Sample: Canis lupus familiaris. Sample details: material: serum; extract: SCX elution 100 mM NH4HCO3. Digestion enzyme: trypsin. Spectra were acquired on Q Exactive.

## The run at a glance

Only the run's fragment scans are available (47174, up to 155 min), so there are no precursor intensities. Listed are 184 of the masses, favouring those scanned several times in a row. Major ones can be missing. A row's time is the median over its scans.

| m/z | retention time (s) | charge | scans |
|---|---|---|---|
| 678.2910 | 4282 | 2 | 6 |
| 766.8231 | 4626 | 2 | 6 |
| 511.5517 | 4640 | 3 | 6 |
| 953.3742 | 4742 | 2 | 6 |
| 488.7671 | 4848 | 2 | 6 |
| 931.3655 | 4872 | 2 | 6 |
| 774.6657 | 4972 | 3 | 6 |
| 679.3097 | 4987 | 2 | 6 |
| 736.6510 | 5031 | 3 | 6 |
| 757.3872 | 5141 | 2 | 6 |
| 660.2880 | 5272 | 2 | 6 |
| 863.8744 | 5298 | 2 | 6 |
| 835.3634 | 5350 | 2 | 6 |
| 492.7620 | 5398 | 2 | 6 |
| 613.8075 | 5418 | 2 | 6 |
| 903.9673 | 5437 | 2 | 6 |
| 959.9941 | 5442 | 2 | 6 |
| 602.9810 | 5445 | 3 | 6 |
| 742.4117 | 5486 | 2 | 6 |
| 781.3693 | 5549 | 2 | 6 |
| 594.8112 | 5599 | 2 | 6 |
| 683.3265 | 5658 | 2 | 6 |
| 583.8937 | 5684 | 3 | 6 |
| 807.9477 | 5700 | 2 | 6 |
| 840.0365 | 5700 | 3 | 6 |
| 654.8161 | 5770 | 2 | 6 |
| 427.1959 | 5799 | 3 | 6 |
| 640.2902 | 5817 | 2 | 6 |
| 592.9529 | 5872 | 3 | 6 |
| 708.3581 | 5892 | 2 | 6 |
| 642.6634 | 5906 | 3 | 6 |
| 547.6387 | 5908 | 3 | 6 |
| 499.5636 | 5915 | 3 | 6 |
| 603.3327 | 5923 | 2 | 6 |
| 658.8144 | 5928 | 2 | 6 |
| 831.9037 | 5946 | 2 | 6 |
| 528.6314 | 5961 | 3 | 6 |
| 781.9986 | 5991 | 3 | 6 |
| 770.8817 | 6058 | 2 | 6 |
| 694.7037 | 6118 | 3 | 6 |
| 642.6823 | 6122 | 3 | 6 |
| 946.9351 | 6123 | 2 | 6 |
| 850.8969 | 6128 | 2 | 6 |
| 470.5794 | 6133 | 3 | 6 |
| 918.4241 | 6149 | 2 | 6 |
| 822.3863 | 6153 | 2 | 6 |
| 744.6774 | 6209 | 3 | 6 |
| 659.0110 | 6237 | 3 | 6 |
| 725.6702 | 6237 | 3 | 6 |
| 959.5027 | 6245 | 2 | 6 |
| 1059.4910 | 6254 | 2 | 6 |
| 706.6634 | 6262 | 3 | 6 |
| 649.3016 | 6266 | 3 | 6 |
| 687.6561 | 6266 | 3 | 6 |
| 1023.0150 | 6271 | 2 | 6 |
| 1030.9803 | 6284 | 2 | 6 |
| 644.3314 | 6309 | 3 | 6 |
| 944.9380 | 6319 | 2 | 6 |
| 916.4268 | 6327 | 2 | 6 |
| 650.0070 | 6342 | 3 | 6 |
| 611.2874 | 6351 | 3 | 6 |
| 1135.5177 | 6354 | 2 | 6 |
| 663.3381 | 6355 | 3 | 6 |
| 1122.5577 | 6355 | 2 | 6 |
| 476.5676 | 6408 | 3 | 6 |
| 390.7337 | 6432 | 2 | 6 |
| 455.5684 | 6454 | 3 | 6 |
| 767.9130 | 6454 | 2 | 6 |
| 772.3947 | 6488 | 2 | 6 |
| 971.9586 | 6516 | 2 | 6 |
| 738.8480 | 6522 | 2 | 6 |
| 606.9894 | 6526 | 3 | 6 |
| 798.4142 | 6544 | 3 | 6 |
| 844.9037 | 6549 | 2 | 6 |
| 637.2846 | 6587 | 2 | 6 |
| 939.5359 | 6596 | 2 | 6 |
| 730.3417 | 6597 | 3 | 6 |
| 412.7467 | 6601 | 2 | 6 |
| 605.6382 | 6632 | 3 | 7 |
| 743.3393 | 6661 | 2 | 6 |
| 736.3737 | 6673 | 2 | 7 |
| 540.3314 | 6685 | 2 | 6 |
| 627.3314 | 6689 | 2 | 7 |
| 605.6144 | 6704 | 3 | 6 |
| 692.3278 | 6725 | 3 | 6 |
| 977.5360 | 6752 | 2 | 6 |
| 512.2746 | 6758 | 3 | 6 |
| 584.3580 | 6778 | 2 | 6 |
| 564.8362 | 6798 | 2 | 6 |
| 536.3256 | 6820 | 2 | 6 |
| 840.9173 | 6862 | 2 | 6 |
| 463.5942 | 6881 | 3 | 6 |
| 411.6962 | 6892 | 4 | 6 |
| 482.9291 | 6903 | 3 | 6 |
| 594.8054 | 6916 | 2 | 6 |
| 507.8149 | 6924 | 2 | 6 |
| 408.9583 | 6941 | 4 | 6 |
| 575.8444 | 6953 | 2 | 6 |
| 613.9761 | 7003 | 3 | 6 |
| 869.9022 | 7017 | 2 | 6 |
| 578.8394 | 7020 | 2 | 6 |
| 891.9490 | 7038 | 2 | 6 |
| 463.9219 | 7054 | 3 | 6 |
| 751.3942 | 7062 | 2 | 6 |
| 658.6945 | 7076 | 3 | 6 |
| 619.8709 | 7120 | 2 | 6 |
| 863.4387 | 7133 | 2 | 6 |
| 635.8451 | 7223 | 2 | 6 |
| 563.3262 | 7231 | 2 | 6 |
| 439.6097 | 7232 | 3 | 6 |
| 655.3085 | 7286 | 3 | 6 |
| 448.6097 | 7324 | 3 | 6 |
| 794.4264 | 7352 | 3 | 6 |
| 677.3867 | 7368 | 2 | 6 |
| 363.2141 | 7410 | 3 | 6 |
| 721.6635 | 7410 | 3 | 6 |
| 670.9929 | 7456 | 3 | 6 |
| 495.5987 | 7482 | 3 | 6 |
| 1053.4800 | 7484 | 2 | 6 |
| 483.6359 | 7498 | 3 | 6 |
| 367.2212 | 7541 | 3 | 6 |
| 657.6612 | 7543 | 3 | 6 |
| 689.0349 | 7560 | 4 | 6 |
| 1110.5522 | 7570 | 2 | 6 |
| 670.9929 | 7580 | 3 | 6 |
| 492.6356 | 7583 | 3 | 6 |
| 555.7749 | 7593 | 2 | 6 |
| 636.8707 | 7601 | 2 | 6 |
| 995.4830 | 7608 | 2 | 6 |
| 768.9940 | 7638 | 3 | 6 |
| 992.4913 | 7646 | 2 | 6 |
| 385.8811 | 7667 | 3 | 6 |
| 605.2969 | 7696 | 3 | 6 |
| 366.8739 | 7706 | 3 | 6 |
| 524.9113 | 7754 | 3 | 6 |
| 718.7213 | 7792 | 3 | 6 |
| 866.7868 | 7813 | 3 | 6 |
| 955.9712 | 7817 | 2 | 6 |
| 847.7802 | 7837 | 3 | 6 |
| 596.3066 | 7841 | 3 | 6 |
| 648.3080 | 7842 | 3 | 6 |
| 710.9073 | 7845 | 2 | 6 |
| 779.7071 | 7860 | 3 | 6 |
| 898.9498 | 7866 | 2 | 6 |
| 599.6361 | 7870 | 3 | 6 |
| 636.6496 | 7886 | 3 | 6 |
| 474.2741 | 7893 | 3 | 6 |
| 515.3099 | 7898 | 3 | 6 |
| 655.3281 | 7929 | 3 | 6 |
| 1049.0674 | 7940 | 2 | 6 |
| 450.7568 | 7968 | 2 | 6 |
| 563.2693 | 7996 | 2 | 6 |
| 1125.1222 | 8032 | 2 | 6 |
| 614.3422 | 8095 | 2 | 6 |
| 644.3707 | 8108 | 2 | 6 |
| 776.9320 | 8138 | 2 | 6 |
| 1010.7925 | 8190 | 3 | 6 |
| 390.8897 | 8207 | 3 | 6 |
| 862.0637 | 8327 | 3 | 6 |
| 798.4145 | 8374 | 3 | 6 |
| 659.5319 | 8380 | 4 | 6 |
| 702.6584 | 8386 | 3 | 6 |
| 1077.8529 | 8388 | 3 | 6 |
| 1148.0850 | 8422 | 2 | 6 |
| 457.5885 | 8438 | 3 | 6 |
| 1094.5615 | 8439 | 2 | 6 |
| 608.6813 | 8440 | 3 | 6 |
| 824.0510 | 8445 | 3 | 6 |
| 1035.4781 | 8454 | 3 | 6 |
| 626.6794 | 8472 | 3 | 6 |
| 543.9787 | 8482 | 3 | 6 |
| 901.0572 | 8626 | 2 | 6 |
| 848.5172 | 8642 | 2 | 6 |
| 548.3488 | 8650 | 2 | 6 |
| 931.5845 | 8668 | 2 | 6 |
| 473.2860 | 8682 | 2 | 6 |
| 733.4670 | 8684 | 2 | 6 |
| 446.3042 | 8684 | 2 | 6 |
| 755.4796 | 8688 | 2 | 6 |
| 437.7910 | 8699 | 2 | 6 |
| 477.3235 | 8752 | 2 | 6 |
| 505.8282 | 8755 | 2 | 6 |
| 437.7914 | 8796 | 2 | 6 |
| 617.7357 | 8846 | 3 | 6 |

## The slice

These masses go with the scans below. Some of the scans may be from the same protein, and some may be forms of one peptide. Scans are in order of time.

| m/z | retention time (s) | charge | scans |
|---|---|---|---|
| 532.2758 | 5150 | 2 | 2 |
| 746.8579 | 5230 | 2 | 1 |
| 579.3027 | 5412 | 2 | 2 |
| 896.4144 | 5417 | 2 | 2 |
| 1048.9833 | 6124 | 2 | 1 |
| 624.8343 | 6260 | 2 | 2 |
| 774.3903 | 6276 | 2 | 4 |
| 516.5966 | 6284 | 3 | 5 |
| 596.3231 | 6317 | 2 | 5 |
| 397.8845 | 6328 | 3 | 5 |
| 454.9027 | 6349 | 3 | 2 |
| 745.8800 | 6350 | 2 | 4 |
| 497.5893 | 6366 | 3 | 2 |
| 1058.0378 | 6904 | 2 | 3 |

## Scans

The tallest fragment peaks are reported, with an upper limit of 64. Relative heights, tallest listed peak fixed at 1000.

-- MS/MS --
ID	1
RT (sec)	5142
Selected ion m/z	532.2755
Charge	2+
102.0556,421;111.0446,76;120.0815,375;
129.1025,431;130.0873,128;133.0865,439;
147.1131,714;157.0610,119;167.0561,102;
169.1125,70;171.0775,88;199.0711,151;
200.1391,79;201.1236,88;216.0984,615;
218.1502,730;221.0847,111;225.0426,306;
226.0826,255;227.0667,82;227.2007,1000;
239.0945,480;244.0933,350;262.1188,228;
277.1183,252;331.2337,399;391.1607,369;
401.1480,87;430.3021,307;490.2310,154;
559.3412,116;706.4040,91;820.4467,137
Peak identities: immonium E at 102.0556; immonium F at 120.0815; y1-H2O at 129.1025; y1-NH3 at 130.0873; y1 at 147.1131; y2-H2O at 200.1391; y2-NH3 at 201.1236; a2 at 216.0984; y2 at 218.1502; b2-H2O at 226.0826; b2-NH3 at 227.0667; b2 at 244.0933; int. NF at 262.1188; int. FE at 277.1183; y3 at 331.2337; int. ENF at 391.1607; y4 at 430.3021; int. NFEV at 490.2310; y5 at 559.3412; y6 at 706.4040; y7 at 820.4467
Leading candidate: NENFEVIAK 99%
From: Complement C3 (C3, A0A8C0NYP3)

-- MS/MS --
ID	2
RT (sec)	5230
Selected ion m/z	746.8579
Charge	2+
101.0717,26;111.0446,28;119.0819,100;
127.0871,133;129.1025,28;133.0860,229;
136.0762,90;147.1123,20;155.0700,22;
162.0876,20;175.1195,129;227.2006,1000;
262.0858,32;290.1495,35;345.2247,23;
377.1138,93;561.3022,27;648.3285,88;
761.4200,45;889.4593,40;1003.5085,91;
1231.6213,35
Peak identities: immonium Q at 101.0717; y1 at 175.1195; b2 at 262.0858; b3 at 377.1138; y5 at 561.3022; y6 at 648.3285; y7 at 761.4200; y8 at 889.4593; y9 at 1003.5085; y11 at 1231.6213
Leading candidate: TC[+57.0215]DLNQLSSGIER 99%
From: Complement C3 (C3, A0A8C0NYP3)

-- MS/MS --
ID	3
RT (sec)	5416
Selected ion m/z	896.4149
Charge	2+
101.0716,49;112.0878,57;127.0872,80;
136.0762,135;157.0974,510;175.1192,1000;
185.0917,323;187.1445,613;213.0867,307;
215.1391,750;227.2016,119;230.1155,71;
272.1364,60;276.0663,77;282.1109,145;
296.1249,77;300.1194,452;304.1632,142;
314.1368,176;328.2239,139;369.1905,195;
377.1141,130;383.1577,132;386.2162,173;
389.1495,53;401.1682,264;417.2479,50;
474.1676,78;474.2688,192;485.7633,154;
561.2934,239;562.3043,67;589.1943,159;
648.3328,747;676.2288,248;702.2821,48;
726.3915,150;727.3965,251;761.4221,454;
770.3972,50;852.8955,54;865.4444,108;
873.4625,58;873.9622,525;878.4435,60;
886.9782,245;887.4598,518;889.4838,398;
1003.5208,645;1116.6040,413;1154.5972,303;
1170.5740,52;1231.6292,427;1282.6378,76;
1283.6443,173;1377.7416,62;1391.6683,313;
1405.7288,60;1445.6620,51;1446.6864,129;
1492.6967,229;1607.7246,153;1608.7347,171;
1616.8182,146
Relative to scan 2, this peptide measures about 299.11 Da heavier. Shared peaks include scan 2's y1, y5, y6, y7, y9 and y11. Shifted by that mass: scan 2's b3 to 676.2288 (b6 here).
Peak identities: immonium Q at 101.0716; immonium R-NH3 at 112.0878; a2 at 157.0974; y1 at 175.1192; b2 at 185.0917; int. PD at 213.0867; int. C[+57.0215]D at 276.0663; b3-H2O at 282.1109; int. PDT-H2O at 296.1249; b3 at 300.1194; y2 at 304.1632; int. PDT at 314.1368; int. DTC[+57.0215] at 377.1141; b4-H2O at 383.1577; int. C[+57.0215]DL at 389.1495; b4 at 401.1682; y3 at 417.2479; int. PDTC[+57.0215] at 474.1676; y4 at 474.2688; y5 at 561.2934; int. PDTC[+57.0215]D at 589.1943; y6 at 648.3328; b6 at 676.2288; int. PDTC[+57.0215]DL at 702.2821; y7 at 761.4221; y15(2+) at 852.8955; y8 at 889.4838; y9 at 1003.5208; y10 at 1116.6040; y11 at 1231.6292; y12 at 1391.6683; y13 at 1492.6967; y14 at 1607.7246; y14 isotope at 1608.7347
Leading candidate: SPDTC[+57.0215]DLNQLSSGIER 99%
From: Complement C3 (C3, A0A8C0NYP3)

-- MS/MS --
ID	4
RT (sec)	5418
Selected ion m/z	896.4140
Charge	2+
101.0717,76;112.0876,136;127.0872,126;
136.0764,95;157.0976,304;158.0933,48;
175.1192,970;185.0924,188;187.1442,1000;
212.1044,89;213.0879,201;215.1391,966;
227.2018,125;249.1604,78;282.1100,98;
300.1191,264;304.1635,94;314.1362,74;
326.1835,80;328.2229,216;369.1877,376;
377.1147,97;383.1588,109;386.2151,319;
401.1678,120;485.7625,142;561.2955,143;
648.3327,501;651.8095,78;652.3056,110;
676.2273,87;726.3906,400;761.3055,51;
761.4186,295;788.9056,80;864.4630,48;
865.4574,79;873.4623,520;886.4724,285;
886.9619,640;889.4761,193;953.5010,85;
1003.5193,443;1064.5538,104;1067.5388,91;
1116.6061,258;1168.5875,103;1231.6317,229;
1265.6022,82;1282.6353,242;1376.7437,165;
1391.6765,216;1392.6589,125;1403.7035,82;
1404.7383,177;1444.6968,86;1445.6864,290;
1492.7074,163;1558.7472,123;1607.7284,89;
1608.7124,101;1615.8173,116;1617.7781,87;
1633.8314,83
Same precursor as scan 3 and at about the same time. Shared peaks include that scan's y7, y8, y9, y10, y11, y12, y13 and y14.
Peak identities: immonium Q at 101.0717; immonium R-NH3 at 112.0876; a2 at 157.0976; y1-NH3 at 158.0933; y1 at 175.1192; b2 at 185.0924; b3-H2O at 282.1100; b3 at 300.1191; y2 at 304.1635; int. PDT at 314.1362; int. DTC[+57.0215] at 377.1147; b4-H2O at 383.1588; b4 at 401.1678; y5 at 561.2955; y6 at 648.3327; b6 at 676.2273; y7 at 761.4186; y8 at 889.4761; y9 at 1003.5193; y10 at 1116.6061; y11 at 1231.6317; y12 at 1391.6765; y13 at 1492.7074; y14 at 1607.7284
Leading candidate: SPDTC[+57.0215]DLNQLSSGIER 99%
From: Complement C3 (C3, A0A8C0NYP3)

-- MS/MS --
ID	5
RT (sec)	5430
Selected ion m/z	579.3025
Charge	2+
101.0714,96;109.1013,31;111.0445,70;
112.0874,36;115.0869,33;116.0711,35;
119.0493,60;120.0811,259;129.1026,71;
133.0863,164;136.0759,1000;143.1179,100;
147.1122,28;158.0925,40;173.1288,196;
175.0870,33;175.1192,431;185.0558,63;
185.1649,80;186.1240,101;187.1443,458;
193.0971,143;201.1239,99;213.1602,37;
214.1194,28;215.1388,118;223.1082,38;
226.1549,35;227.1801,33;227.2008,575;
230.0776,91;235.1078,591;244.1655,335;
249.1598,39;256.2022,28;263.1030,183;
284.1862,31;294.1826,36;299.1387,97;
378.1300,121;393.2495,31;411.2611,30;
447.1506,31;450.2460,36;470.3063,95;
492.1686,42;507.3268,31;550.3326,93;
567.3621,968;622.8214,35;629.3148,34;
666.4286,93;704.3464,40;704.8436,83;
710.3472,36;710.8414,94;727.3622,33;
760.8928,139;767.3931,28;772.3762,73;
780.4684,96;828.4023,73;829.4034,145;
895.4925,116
Peak identities: immonium R-NH3 at 112.0874; immonium F at 120.0811; y1-NH3 at 158.0925; y1 at 175.1192; a2 at 235.1078; b2 at 263.1030; y5(2+) at 284.1862; int. VPP at 294.1826; b3 at 378.1300; int. VPPV at 393.2495; y4 at 470.3063; b4 at 492.1686; y5-NH3 at 550.3326; y5 at 567.3621; y6 at 666.4286; y7 at 780.4684; y8 at 895.4925
Leading candidate: DFDNVPPVVR 99%
From: Complement C3 (C3, A0A8C0NYP3)

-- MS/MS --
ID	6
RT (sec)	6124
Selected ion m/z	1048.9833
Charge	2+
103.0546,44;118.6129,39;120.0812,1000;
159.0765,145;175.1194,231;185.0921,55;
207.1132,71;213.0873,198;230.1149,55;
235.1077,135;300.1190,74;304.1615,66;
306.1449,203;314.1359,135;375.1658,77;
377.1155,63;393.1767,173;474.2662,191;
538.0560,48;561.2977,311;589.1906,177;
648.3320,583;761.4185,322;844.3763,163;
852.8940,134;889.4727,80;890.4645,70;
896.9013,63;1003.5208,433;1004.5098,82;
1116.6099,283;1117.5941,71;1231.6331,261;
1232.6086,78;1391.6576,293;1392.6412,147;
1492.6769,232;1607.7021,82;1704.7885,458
Relative to scan 3, this peptide measures about 305.14 Da heavier. Shared peaks include that scan's y6, y7, y8, y9, y10, y11, y12 and y15(2+).
Peak identities: immonium F at 120.0812; b2 at 159.0765; y1 at 175.1194; int. SP at 185.0921; int. FS-CO at 207.1132; int. PD at 213.0873; int. FS at 235.1077; int. SPD at 300.1190; y2 at 304.1615; b3 at 306.1449; int. PDT at 314.1359; b4-H2O at 375.1658; int. DTC[+57.0215] at 377.1155; b4 at 393.1767; y4 at 474.2662; y5 at 561.2977; int. PDTC[+57.0215]D at 589.1906; y6 at 648.3320; y7 at 761.4185; y15-NH3(2+) at 844.3763; y15(2+) at 852.8940; y8 at 889.4727; y9 at 1003.5208; y10 at 1116.6099; y11 at 1231.6331; y12 at 1391.6576; y15 at 1704.7885
Leading candidate: TGFSPDTC[+57.0215]DLNQLSSGIER 99%
From: Complement C3 (C3, A0A8C0NYP3)

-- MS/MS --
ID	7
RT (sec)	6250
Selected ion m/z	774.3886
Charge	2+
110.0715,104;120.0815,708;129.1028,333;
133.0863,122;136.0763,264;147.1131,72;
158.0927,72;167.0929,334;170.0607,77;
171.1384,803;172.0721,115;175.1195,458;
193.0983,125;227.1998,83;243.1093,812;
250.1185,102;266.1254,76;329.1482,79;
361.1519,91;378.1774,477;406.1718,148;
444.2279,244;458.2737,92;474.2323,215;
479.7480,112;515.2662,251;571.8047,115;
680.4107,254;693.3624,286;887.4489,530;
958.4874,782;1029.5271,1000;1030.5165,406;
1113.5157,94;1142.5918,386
Peak identities: immonium H at 110.0715; immonium Y at 136.0763; y1-NH3 at 158.0927; int. GN at 172.0721; y1 at 175.1195; b3 at 243.1093; int. AH[+57.0215] at 266.1254; a4 at 378.1774; b4 at 406.1718; y6(2+) at 444.2279; y7(2+) at 479.7480; y8(2+) at 515.2662; y9(2+) at 571.8047; y5 at 693.3624; y6 at 887.4489; y7 at 958.4874; y8 at 1029.5271
Leading candidate: AGNYLAAH[+57.0215]YQNLR 90%
From: Complement C3 (C3, A0A8C0NYP3)

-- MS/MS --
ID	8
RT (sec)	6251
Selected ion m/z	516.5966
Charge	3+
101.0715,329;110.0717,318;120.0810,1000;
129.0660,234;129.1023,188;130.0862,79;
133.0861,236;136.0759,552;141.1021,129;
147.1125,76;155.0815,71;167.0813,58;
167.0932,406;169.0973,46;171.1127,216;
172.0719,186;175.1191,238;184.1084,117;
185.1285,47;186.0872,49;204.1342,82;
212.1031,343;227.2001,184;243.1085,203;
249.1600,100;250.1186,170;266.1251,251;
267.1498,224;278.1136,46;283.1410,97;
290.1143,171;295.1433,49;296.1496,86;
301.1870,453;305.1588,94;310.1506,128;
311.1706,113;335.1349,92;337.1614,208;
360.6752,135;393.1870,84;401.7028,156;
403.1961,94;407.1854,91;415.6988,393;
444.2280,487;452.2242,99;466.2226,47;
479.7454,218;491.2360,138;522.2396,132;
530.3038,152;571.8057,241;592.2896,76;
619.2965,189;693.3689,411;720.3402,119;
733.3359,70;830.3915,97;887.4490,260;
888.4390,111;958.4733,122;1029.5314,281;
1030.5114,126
The same neutral mass as scan 7, in a different charge state and at about the same time. Shared peaks include that scan's b3, y1, y5, y6, y6(2+), y7(2+), y8 and y9(2+).
Peak identities: a2 at 101.0715; immonium H at 110.0717; b2 at 129.0660; immonium Y at 136.0759; y1 at 175.1191; b3 at 243.1085; int. GNY at 335.1349; int. AAH[+57.0215] at 337.1614; y6(2+) at 444.2280; y7(2+) at 479.7454; y4 at 530.3038; y9(2+) at 571.8057; y5 at 693.3689; y6 at 887.4490; y8 at 1029.5314
Leading candidate: AGNYLAAH[+57.0215]YQNLR 90%
From: Complement C3 (C3, A0A8C0NYP3)

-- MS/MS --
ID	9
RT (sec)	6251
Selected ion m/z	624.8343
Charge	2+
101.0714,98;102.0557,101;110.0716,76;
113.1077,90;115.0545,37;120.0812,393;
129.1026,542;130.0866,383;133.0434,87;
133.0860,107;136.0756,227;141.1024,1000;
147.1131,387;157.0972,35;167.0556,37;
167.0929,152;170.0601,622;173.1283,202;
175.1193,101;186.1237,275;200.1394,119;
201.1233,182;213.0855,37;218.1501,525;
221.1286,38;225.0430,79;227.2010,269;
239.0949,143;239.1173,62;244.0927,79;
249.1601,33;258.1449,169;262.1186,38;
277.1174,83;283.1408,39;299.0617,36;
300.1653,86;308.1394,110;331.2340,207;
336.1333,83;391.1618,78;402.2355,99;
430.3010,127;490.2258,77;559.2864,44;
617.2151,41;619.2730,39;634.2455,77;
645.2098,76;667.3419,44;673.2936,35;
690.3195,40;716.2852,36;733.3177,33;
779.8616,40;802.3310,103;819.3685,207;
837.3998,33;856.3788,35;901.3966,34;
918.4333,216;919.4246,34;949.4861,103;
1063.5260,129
Compared with scan 1, this peptide measures about 185.12 Da heavier. The peaks in common include scan 1's y1, y2, y3 and y4.
Peak identities: immonium E at 102.0557; immonium F at 120.0812; y1-H2O at 129.1026; y1-NH3 at 130.0866; y1 at 147.1131; b1 at 186.1237; y2-H2O at 200.1394; y2-NH3 at 201.1233; y2 at 218.1501; b2-NH3 at 283.1408; b2 at 300.1653; y3 at 331.2340; int. ENF at 391.1618; y4 at 430.3010; int. NFEV at 490.2258; b5-NH3 at 673.2936; b5 at 690.3195; b6-NH3 at 802.3310; b6 at 819.3685; b7-NH3 at 901.3966; b7 at 918.4333; y8 at 949.4861
Leading candidate: [+57.0215]-KNENFEVIAK 50% / K[+57.0215]NENFEVIAK 40%
From: Complement C3 (C3, A0A8C0NYP3)

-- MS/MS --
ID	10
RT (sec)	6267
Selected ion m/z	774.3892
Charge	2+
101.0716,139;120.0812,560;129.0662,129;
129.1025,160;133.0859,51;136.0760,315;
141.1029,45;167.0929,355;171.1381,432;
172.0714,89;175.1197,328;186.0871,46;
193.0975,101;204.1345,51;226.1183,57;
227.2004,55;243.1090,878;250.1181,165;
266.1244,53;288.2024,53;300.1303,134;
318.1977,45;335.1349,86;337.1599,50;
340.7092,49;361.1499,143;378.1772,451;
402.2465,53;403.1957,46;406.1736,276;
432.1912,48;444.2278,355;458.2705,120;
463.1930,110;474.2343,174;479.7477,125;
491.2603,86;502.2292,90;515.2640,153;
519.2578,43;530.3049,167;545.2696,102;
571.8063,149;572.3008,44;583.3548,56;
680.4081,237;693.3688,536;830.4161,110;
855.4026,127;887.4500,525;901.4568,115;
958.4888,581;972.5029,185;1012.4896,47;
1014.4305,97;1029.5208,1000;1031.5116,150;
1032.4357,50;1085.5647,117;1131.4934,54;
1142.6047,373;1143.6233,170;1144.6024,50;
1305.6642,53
Same precursor as scan 7 and at about the same time. Recurring here: that scan's y5, y6, y6(2+), y7, y7(2+), y8, y8(2+) and y9(2+).
Peak identities: a2 at 101.0716; b2 at 129.0662; immonium Y at 136.0760; int. GN at 172.0714; y1 at 175.1197; b3 at 243.1090; int. AH[+57.0215] at 266.1244; y2 at 288.2024; int. GNY at 335.1349; int. AAH[+57.0215] at 337.1599; a4 at 378.1772; y3 at 402.2465; b4 at 406.1736; y6(2+) at 444.2278; y7(2+) at 479.7477; a5 at 491.2603; b5-NH3 at 502.2292; y8(2+) at 515.2640; b5 at 519.2578; y4 at 530.3049; y9(2+) at 571.8063; y5 at 693.3688; b8 at 855.4026; y6 at 887.4500; y7 at 958.4888; y8-NH3 at 1012.4896; y8 at 1029.5208; y9 at 1142.6047; y10 at 1305.6642
Leading candidate: AGNYLAAH[+57.0215]YQNLR 90%
From: Complement C3 (C3, A0A8C0NYP3)

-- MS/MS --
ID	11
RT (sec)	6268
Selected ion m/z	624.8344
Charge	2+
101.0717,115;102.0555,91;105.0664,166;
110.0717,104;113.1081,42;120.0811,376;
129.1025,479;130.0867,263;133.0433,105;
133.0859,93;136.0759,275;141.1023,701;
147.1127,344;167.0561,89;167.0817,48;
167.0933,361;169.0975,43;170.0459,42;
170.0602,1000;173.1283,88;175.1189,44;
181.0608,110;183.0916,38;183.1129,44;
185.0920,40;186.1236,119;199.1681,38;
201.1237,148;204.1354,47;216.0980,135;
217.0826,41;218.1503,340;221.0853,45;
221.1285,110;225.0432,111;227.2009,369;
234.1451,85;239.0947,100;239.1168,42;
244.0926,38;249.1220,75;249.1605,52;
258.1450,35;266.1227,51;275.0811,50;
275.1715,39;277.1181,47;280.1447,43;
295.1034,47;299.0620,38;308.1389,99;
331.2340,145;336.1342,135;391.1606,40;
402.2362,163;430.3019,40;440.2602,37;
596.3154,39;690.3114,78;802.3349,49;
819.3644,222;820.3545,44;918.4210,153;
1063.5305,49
Relative to scan 1, the neutral mass is about 185.12 Da heavier. Shared peaks include that scan's y1, y2, y3 and y4.
Peak identities: immonium E at 102.0555; immonium F at 120.0811; y1-H2O at 129.1025; y1-NH3 at 130.0867; y1 at 147.1127; y2-NH3 at 201.1237; y2 at 218.1503; y3 at 331.2340; int. ENF at 391.1606; y4 at 430.3019; b5 at 690.3114; b6-NH3 at 802.3349; b6 at 819.3644; b7 at 918.4210; y9 at 1063.5305
Leading candidate: K[+57.0215]NENFEVIAK 55% / [+57.0215]-KNENFEVIAK 30%
From: Complement C3 (C3, A0A8C0NYP3)

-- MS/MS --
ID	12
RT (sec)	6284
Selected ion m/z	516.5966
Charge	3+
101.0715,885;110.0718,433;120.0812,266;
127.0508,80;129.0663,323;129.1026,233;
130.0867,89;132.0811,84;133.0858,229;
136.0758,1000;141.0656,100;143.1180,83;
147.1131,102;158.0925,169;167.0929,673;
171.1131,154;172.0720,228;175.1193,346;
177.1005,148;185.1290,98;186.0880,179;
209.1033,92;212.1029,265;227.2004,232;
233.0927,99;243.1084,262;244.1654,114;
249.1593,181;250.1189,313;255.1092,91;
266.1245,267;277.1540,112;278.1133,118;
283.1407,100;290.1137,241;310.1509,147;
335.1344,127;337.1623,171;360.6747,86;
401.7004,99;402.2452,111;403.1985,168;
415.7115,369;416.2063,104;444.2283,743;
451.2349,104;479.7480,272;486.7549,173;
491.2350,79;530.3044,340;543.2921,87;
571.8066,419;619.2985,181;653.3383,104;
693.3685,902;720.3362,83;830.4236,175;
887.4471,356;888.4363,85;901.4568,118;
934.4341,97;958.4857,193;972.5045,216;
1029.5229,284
Same precursor as scan 8. Recurring here: that scan's y1, y4, y5, y6, y6(2+), y7(2+), y8 and y9(2+).
Peak identities: a2 at 101.0715; immonium H at 110.0718; b2 at 129.0663; immonium Y at 136.0758; y1-NH3 at 158.0925; int. GN at 172.0720; y1 at 175.1193; int. LA at 185.1290; b3 at 243.1084; int. YL-CO at 249.1593; int. NY-CO at 250.1189; int. AH[+57.0215] at 266.1245; int. YL at 277.1540; int. NY at 278.1133; int. GNY at 335.1344; int. AAH[+57.0215] at 337.1623; y3 at 402.2452; y6(2+) at 444.2283; y7(2+) at 479.7480; y4 at 530.3044; y9(2+) at 571.8066; y10(2+) at 653.3383; y5 at 693.3685; y6 at 887.4471; y7 at 958.4857; y8 at 1029.5229
Leading candidate: AGNYLAAH[+57.0215]YQNLR 75%
From: Complement C3 (C3, A0A8C0NYP3), if the peptide is right

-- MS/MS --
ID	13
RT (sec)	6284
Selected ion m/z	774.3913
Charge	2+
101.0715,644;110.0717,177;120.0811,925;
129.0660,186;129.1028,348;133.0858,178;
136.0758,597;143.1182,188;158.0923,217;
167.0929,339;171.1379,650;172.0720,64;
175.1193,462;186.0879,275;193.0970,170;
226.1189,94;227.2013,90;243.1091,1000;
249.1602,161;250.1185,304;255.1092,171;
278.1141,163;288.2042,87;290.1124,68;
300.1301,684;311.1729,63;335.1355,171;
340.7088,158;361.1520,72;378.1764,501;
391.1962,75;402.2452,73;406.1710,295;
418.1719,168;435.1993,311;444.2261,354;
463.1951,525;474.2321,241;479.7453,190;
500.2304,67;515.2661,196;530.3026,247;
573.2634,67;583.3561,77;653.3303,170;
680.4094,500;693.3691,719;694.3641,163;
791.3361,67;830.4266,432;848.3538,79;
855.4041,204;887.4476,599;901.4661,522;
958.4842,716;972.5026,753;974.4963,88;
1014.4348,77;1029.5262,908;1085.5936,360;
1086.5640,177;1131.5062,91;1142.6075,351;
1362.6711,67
Peak identities: no assignments
Leading candidate: no peptide assigned

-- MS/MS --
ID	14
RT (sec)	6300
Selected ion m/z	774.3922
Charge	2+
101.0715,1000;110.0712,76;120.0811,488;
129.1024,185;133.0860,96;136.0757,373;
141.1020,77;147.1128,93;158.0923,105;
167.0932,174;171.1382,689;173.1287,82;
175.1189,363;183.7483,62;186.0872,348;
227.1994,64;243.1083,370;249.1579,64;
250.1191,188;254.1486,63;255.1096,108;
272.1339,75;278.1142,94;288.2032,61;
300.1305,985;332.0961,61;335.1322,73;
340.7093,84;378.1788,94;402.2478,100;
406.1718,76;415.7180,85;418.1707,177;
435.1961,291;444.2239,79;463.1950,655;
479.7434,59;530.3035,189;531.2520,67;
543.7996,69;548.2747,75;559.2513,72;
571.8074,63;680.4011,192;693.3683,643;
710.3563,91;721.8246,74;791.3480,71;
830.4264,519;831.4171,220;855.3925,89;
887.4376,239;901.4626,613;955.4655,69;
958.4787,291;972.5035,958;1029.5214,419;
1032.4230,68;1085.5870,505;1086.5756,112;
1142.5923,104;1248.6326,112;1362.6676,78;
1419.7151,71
The same neutral mass as scan 8, at another charge. A modification may sit on another residue here, which would move the fragments between the two sites. The peaks in common include that scan's y1, y4 and y5.
Peak identities: a1 at 101.0715; immonium H at 110.0712; immonium Y at 136.0757; a2 at 158.0923; y1 at 175.1189; b2 at 186.0872; int. QN at 243.1083; int. NY-CO at 250.1191; a3 at 272.1339; int. NY at 278.1142; y2 at 288.2032; b3 at 300.1305; y3 at 402.2478; int. YQN at 406.1718; y6(2+) at 415.7180; a4 at 435.1961; b4 at 463.1950; y4 at 530.3035; b5-NH3 at 559.2513; y5 at 693.3683; y12(2+) at 710.3563; y6 at 830.4264; y7 at 901.4626; y8-NH3 at 955.4655; y8 at 972.5035; y9 at 1085.5870; y12 at 1419.7151
Leading candidate: [+57.0215]-AGNYLAAHYQNLR 75%
From: Complement C3 (C3, A0A8C0NYP3), if the peptide is right

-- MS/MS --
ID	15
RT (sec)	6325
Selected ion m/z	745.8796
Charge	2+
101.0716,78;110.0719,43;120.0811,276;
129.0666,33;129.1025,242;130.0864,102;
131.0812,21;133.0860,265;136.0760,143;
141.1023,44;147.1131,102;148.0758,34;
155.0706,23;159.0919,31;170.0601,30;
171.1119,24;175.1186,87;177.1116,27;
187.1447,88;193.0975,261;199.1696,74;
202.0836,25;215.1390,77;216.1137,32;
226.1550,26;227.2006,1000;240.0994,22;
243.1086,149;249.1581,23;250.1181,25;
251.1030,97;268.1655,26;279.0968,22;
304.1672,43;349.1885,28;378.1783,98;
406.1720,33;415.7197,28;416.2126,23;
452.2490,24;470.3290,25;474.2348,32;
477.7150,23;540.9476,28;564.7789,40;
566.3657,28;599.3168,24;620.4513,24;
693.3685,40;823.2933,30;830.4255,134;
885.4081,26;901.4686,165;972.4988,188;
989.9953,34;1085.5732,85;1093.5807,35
Against scan 7, the neutral mass is about 57.02 Da lighter. Recurring here: that scan's b3, b4, y1 and y5. Shifted by that mass, divided by the ion's charge: scan 7's y6 to 830.4255, y6(2+) to 415.7197, y7 to 901.4686, y8 to 972.4988.
Peak identities: a2 at 101.0716; immonium H at 110.0719; b2 at 129.0666; immonium Y at 136.0760; y1 at 175.1186; b3 at 243.1086; a4 at 378.1783; b4 at 406.1720; y6(2+) at 415.7197; y5 at 693.3685; y6 at 830.4255; y7 at 901.4686; y8 at 972.4988; y9 at 1085.5732
Leading candidate: AGNYLAAHYQNLR 99%
From: Complement C3 (C3, A0A8C0NYP3)

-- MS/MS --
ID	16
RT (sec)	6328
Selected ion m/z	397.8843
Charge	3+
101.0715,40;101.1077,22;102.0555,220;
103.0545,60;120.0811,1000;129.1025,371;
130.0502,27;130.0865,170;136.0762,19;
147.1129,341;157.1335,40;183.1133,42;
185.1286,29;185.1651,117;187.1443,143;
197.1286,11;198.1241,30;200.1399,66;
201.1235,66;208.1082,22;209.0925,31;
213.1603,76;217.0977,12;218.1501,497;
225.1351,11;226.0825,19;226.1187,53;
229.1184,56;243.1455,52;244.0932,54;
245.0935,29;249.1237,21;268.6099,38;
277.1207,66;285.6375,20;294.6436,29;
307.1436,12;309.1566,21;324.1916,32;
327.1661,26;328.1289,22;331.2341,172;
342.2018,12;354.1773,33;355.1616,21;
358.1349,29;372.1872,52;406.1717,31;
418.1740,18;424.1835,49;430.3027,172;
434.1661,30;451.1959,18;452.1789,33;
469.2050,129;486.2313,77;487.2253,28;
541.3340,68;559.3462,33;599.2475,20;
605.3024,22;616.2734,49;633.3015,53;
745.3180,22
Compared with scan 1, the neutral mass is about 128.09 Da heavier. Recurring here: scan 1's y1, y2, y3, y4 and y5. Moved by the same mass: that scan's b2 to 372.1872 (b3 here).
Peak identities: a1 at 101.1077; immonium E at 102.0555; immonium F at 120.0811; y1-H2O at 129.1025; y1-NH3 at 130.0865; y1 at 147.1129; int. IA-CO at 157.1335; int. IA at 185.1286; int. VI-CO at 185.1651; y2-H2O at 200.1399; y2-NH3 at 201.1235; int. VI at 213.1603; y2 at 218.1501; b2-H2O at 225.1351; int. NE-H2O at 226.0825; b2-NH3 at 226.1187; int. EV at 229.1184; b2 at 243.1455; int. NE at 244.0932; int. FE-CO at 249.1237; int. FE at 277.1207; int. EVI-H2O at 324.1916; y3 at 331.2341; int. EVI at 342.2018; b3-H2O at 354.1773; b3-NH3 at 355.1616; int. NEN at 358.1349; b3 at 372.1872; y4 at 430.3027; b4-NH3 at 469.2050; b4 at 486.2313; y5-H2O at 541.3340; y5 at 559.3462; a5 at 605.3024; b5-NH3 at 616.2734; b5 at 633.3015; b6-NH3 at 745.3180
Leading candidate: KNENFEVIAK 99%
From: Complement C3 (C3, A0A8C0NYP3)

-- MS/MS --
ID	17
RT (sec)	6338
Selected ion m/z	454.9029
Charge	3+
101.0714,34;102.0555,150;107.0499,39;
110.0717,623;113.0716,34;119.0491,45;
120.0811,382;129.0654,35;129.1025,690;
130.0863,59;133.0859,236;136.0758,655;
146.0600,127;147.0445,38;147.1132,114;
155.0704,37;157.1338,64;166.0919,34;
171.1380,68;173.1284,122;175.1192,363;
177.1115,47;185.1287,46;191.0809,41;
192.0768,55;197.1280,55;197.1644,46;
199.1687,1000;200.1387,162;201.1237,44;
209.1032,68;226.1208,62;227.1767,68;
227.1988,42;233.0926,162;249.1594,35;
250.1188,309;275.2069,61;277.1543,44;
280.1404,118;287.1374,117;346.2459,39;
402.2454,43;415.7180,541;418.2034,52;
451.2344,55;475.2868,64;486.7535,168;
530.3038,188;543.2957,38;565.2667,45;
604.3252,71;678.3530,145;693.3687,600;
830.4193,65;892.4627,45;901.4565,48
Relative to scan 15, the neutral mass is about 128.06 Da lighter. Shared peaks include that scan's y1, y5, y6, y6(2+) and y7.
Peak identities: immonium Q at 101.0714; immonium H at 110.0717; immonium Y at 136.0758; int. LA-CO at 157.1338; y1 at 175.1192; int. LA at 185.1287; int. AH at 209.1032; int. YL-CO at 249.1594; a2 at 250.1188; int. YL at 277.1543; int. AAH at 280.1404; y3 at 402.2454; y6(2+) at 415.7180; y7(2+) at 451.2344; y8(2+) at 486.7535; y4 at 530.3038; y9(2+) at 543.2957; y5 at 693.3687; y6 at 830.4193; y7 at 901.4565
Leading candidate: NYLAAHYQNLR 99%
From: Complement C3 (C3, A0A8C0NYP3)

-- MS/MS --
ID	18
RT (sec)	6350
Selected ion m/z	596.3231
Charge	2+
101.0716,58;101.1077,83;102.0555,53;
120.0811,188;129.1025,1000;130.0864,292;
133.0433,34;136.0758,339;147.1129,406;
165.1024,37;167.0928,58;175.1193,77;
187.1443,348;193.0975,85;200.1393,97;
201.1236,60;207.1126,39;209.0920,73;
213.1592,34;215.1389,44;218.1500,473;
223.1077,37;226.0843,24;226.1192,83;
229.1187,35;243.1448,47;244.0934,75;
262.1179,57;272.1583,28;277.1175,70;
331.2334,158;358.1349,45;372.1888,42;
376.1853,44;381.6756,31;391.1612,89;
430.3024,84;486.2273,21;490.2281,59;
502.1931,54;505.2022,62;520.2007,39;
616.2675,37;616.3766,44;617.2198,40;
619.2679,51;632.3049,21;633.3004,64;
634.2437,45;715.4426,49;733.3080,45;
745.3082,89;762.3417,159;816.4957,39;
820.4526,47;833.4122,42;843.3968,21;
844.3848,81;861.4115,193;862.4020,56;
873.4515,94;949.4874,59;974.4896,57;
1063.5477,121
The same neutral mass as scan 16, at another charge and at about the same time. Shared peaks include that scan's b2, b3, b4, b5, y1, y2, y3 and y4.
Peak identities: a1 at 101.1077; immonium E at 102.0555; immonium F at 120.0811; y1-H2O at 129.1025; y1-NH3 at 130.0864; y1 at 147.1129; y2-H2O at 200.1393; y2-NH3 at 201.1236; int. VI at 213.1592; y2 at 218.1500; int. NE-H2O at 226.0843; b2-NH3 at 226.1192; int. EV at 229.1187; b2 at 243.1448; int. NE at 244.0934; int. NF at 262.1179; int. FE at 277.1175; y3 at 331.2334; int. NEN at 358.1349; b3 at 372.1888; int. FEV at 376.1853; b6(2+) at 381.6756; int. ENF at 391.1612; y4 at 430.3024; b4 at 486.2273; int. NFEV at 490.2281; int. NENF at 505.2022; int. ENFE at 520.2007; b5-NH3 at 616.2675; b5 at 633.3004; b6-NH3 at 745.3082; b6 at 762.3417; y7 at 820.4526; a7 at 833.4122; b7-H2O at 843.3968; b7-NH3 at 844.3848; b7 at 861.4115; y8 at 949.4874; b8 at 974.4896; y9 at 1063.5477
Leading candidate: KNENFEVIAK 99%
From: Complement C3 (C3, A0A8C0NYP3)

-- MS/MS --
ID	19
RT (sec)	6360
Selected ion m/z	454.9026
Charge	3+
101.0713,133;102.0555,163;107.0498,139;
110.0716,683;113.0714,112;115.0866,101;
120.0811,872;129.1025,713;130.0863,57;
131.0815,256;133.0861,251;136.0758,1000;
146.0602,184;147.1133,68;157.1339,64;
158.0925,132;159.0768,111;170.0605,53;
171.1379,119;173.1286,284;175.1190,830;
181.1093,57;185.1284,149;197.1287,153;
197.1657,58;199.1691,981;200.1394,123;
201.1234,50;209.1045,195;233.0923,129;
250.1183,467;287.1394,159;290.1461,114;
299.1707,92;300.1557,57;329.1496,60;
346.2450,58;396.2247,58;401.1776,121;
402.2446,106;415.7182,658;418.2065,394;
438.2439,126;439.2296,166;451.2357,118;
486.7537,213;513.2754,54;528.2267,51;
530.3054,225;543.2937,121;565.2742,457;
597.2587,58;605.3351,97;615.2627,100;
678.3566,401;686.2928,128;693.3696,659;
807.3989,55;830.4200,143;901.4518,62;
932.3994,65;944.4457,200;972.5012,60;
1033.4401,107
Same precursor as scan 17 and at about the same time. Shared peaks include scan 17's y4, y5, y6, y6(2+), y7, y7(2+), y8(2+) and y9(2+).
Peak identities: immonium Q at 101.0713; immonium H at 110.0716; immonium Y at 136.0758; y1-NH3 at 158.0925; y1 at 175.1190; a2 at 250.1183; y3 at 402.2446; y6(2+) at 415.7182; y7(2+) at 451.2357; y8(2+) at 486.7537; y4-NH3 at 513.2754; y4 at 530.3054; y9(2+) at 543.2937; y5 at 693.3696; y6 at 830.4200; y7 at 901.4518; y8 at 972.5012
Leading candidate: NYLAAHYQNLR 99%
From: Complement C3 (C3, A0A8C0NYP3)

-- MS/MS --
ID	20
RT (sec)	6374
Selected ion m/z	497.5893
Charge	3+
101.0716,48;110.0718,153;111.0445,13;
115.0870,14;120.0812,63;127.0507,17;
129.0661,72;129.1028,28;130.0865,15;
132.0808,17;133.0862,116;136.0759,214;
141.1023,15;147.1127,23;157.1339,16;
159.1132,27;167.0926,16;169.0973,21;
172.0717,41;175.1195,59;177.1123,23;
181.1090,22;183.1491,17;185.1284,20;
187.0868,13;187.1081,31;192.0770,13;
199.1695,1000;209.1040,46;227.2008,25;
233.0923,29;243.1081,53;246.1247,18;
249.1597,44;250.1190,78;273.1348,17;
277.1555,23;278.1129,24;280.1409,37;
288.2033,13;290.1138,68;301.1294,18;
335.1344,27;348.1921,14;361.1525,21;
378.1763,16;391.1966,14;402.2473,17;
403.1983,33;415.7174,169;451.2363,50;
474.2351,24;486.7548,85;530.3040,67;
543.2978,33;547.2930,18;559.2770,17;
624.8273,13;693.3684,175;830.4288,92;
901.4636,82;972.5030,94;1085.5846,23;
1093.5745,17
The same neutral mass as scan 15, in a different charge state. The peaks in common include that scan's b3, y1, y5, y6, y6(2+), y7, y8 and y9.
Peak identities: a2 at 101.0716; immonium H at 110.0718; b2 at 129.0661; immonium Y at 136.0759; int. LA-CO at 157.1339; int. GN at 172.0717; y1 at 175.1195; int. AH-CO at 181.1090; int. LA at 185.1284; int. AH at 209.1040; b3 at 243.1081; int. YL-CO at 249.1597; int. NY-CO at 250.1190; int. HY-CO at 273.1348; int. YL at 277.1555; int. NY at 278.1129; int. AAH at 280.1409; y2 at 288.2033; int. HY at 301.1294; int. GNY at 335.1344; int. YLA at 348.1921; int. NYL at 391.1966; y3 at 402.2473; y6(2+) at 415.7174; y7(2+) at 451.2363; y8(2+) at 486.7548; y4 at 530.3040; y9(2+) at 543.2978; y10(2+) at 624.8273; y5 at 693.3684; y6 at 830.4288; y7 at 901.4636; y8 at 972.5030; y9 at 1085.5846
Leading candidate: AGNYLAAHYQNLR 99%
From: Complement C3 (C3, A0A8C0NYP3)

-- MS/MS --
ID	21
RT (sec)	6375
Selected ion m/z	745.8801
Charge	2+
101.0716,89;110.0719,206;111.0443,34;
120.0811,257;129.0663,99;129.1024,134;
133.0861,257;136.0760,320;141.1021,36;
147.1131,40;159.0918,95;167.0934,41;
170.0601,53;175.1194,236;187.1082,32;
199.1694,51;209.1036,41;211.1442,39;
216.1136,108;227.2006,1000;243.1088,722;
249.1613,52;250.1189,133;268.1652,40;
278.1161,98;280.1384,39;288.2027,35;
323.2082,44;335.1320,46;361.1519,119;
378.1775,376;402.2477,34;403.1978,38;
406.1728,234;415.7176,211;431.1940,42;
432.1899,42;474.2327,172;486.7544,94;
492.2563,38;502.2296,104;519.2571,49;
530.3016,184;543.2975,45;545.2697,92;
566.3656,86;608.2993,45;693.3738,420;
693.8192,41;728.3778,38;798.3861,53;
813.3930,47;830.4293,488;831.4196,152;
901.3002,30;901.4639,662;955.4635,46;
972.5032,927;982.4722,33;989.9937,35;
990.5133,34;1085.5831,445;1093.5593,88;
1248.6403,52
The same neutral mass as scan 20, in a different charge state and at about the same time. Recurring here: that scan's y5, y6, y6(2+), y7, y8, y8(2+), y9 and y9(2+).
Peak identities: a2 at 101.0716; immonium H at 110.0719; b2 at 129.0663; immonium Y at 136.0760; y1 at 175.1194; int. AH at 209.1036; b3 at 243.1088; int. NY-CO at 250.1189; int. NY at 278.1161; int. AAH at 280.1384; y2 at 288.2027; a4 at 378.1775; y3 at 402.2477; b4 at 406.1728; y6(2+) at 415.7176; y8(2+) at 486.7544; b5-NH3 at 502.2296; b5 at 519.2571; y4 at 530.3016; y9(2+) at 543.2975; y5 at 693.3738; b8 at 798.3861; y6-NH3 at 813.3930; y6 at 830.4293; y7 at 901.4639; y8 at 972.5032; y9 at 1085.5831; y10 at 1248.6403
Leading candidate: AGNYLAAHYQNLR 99%
From: Complement C3 (C3, A0A8C0NYP3)

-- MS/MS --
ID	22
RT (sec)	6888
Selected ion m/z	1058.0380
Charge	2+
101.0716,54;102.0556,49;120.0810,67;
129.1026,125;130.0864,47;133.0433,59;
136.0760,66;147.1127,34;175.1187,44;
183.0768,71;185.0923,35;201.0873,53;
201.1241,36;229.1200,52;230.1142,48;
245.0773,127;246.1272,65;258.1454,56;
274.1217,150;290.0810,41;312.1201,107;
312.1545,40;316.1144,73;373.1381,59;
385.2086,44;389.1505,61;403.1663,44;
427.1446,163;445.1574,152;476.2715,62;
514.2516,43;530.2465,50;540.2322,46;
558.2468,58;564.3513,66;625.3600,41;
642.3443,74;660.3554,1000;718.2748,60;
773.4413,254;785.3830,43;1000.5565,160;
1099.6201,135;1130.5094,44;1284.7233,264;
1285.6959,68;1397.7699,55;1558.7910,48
Peak identities: immonium Q at 101.0716; a1 at 102.0556; y1-H2O at 129.1026; y1-NH3 at 130.0864; immonium C(cam) at 133.0433; y1 at 147.1127; b2-H2O at 183.0768; int. PS at 185.0923; b2 at 201.0873; int. SI at 201.1241; int. DI at 229.1200; int. ED at 245.0773; int. IC[+57.0215]-CO at 246.1272; y2-H2O at 258.1454; int. IC[+57.0215] at 274.1217; b3-H2O at 312.1201; int. AED at 316.1144; int. LPSS at 385.2086; int. DIC[+57.0215] at 389.1505; b4-H2O at 427.1446; b4 at 445.1574; y4 at 476.2715; int. PSSIE at 514.2516; a5 at 530.2465; b5-H2O at 540.2322; b5 at 558.2468; y6-H2O at 642.3443; y6 at 660.3554; b6 at 718.2748; y7 at 773.4413; y9 at 1000.5565; y10 at 1099.6201; y12 at 1284.7233
Leading candidate: EAEDIC[+57.0215]IGQVNILPSSIEK 99%
From: Complement C3 (C3, A0A8C0NYP3)

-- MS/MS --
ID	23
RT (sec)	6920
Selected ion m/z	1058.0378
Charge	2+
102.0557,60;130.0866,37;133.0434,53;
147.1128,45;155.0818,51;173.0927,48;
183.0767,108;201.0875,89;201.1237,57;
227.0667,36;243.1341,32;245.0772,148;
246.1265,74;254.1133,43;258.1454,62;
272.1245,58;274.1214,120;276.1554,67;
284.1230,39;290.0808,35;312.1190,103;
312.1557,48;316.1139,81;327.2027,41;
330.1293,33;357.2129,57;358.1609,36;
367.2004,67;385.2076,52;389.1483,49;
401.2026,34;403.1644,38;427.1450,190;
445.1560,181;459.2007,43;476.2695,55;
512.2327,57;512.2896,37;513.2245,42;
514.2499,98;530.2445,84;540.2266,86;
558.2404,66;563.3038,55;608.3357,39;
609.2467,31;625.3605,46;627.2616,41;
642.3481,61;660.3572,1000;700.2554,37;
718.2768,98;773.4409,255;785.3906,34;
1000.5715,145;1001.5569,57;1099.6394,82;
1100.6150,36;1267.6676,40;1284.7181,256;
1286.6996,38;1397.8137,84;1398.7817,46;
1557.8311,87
The same precursor as scan 22. The peaks in common include that scan's b6, y1, y4, y6, y7, y9, y10 and y12.
Peak identities: a1 at 102.0557; y1-NH3 at 130.0866; immonium C(cam) at 133.0434; y1 at 147.1128; a2 at 173.0927; b2-H2O at 183.0767; b2 at 201.0875; int. SI at 201.1237; int. ED-H2O at 227.0667; int. IE at 243.1341; int. ED at 245.0772; int. IC[+57.0215]-CO at 246.1265; int. PSS-H2O at 254.1133; y2-H2O at 258.1454; int. PSS at 272.1245; int. IC[+57.0215] at 274.1214; y2 at 276.1554; b3-H2O at 312.1190; int. AED at 316.1139; int. VNI at 327.2027; b3 at 330.1293; int. EDI at 358.1609; int. LPSS at 385.2076; int. DIC[+57.0215] at 389.1483; b4-H2O at 427.1450; b4 at 445.1560; int. C[+57.0215]IGQ at 459.2007; y4 at 476.2695; int. PSSIE at 514.2499; a5 at 530.2445; b5-H2O at 540.2266; b5 at 558.2404; y5 at 563.3038; y6-H2O at 642.3481; y6 at 660.3572; b6-H2O at 700.2554; b6 at 718.2768; y7 at 773.4409; y9 at 1000.5715; y10 at 1099.6394; y12 at 1284.7181; y14 at 1557.8311
Leading candidate: EAEDIC[+57.0215]IGQVNILPSSIEK 99%
From: Complement C3 (C3, A0A8C0NYP3)

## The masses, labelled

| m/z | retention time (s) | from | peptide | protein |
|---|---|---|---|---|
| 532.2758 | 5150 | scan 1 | NENFEVIAK | Complement C3 (A0A8C0NYP3) |
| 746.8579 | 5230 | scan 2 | TC[+57.0215]DLNQLSSGIER | Complement C3 (A0A8C0NYP3) |
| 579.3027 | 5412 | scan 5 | DFDNVPPVVR | Complement C3 (A0A8C0NYP3) |
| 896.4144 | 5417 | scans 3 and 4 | SPDTC[+57.0215]DLNQLSSGIER | Complement C3 (A0A8C0NYP3) |
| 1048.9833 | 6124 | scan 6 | TGFSPDTC[+57.0215]DLNQLSSGIER | Complement C3 (A0A8C0NYP3) |
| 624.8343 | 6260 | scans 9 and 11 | K[+57.0215]NENFEVIAK (site uncertain) | Complement C3 (A0A8C0NYP3) |
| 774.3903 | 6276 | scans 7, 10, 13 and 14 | AGNYLAAH[+57.0215]YQNLR | Complement C3 (A0A8C0NYP3) |
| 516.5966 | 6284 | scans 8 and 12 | AGNYLAAH[+57.0215]YQNLR | Complement C3 (A0A8C0NYP3) |
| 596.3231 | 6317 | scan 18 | KNENFEVIAK | Complement C3 (A0A8C0NYP3) |
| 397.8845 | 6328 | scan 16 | KNENFEVIAK | Complement C3 (A0A8C0NYP3) |
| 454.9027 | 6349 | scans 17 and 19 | NYLAAHYQNLR | Complement C3 (A0A8C0NYP3) |
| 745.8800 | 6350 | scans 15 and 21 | AGNYLAAHYQNLR | Complement C3 (A0A8C0NYP3) |
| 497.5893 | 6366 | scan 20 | AGNYLAAHYQNLR | Complement C3 (A0A8C0NYP3) |
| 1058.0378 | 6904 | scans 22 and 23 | EAEDIC[+57.0215]IGQVNILPSSIEK | Complement C3 (A0A8C0NYP3) |

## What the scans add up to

- Scans 1, 2, 3, 4, 5, 6, 7, 8, 9, 10, 11, 15, 16, 17, 18, 19, 20, 21, 22 and 23: 9 peptides of Complement C3 (C3, A0A8C0NYP3). These scans cover residues 1203-1234, 1295-1304, 1376-1385 and 1459-1477 of its 1713 residues. Scans 12 and 14 may belong here too.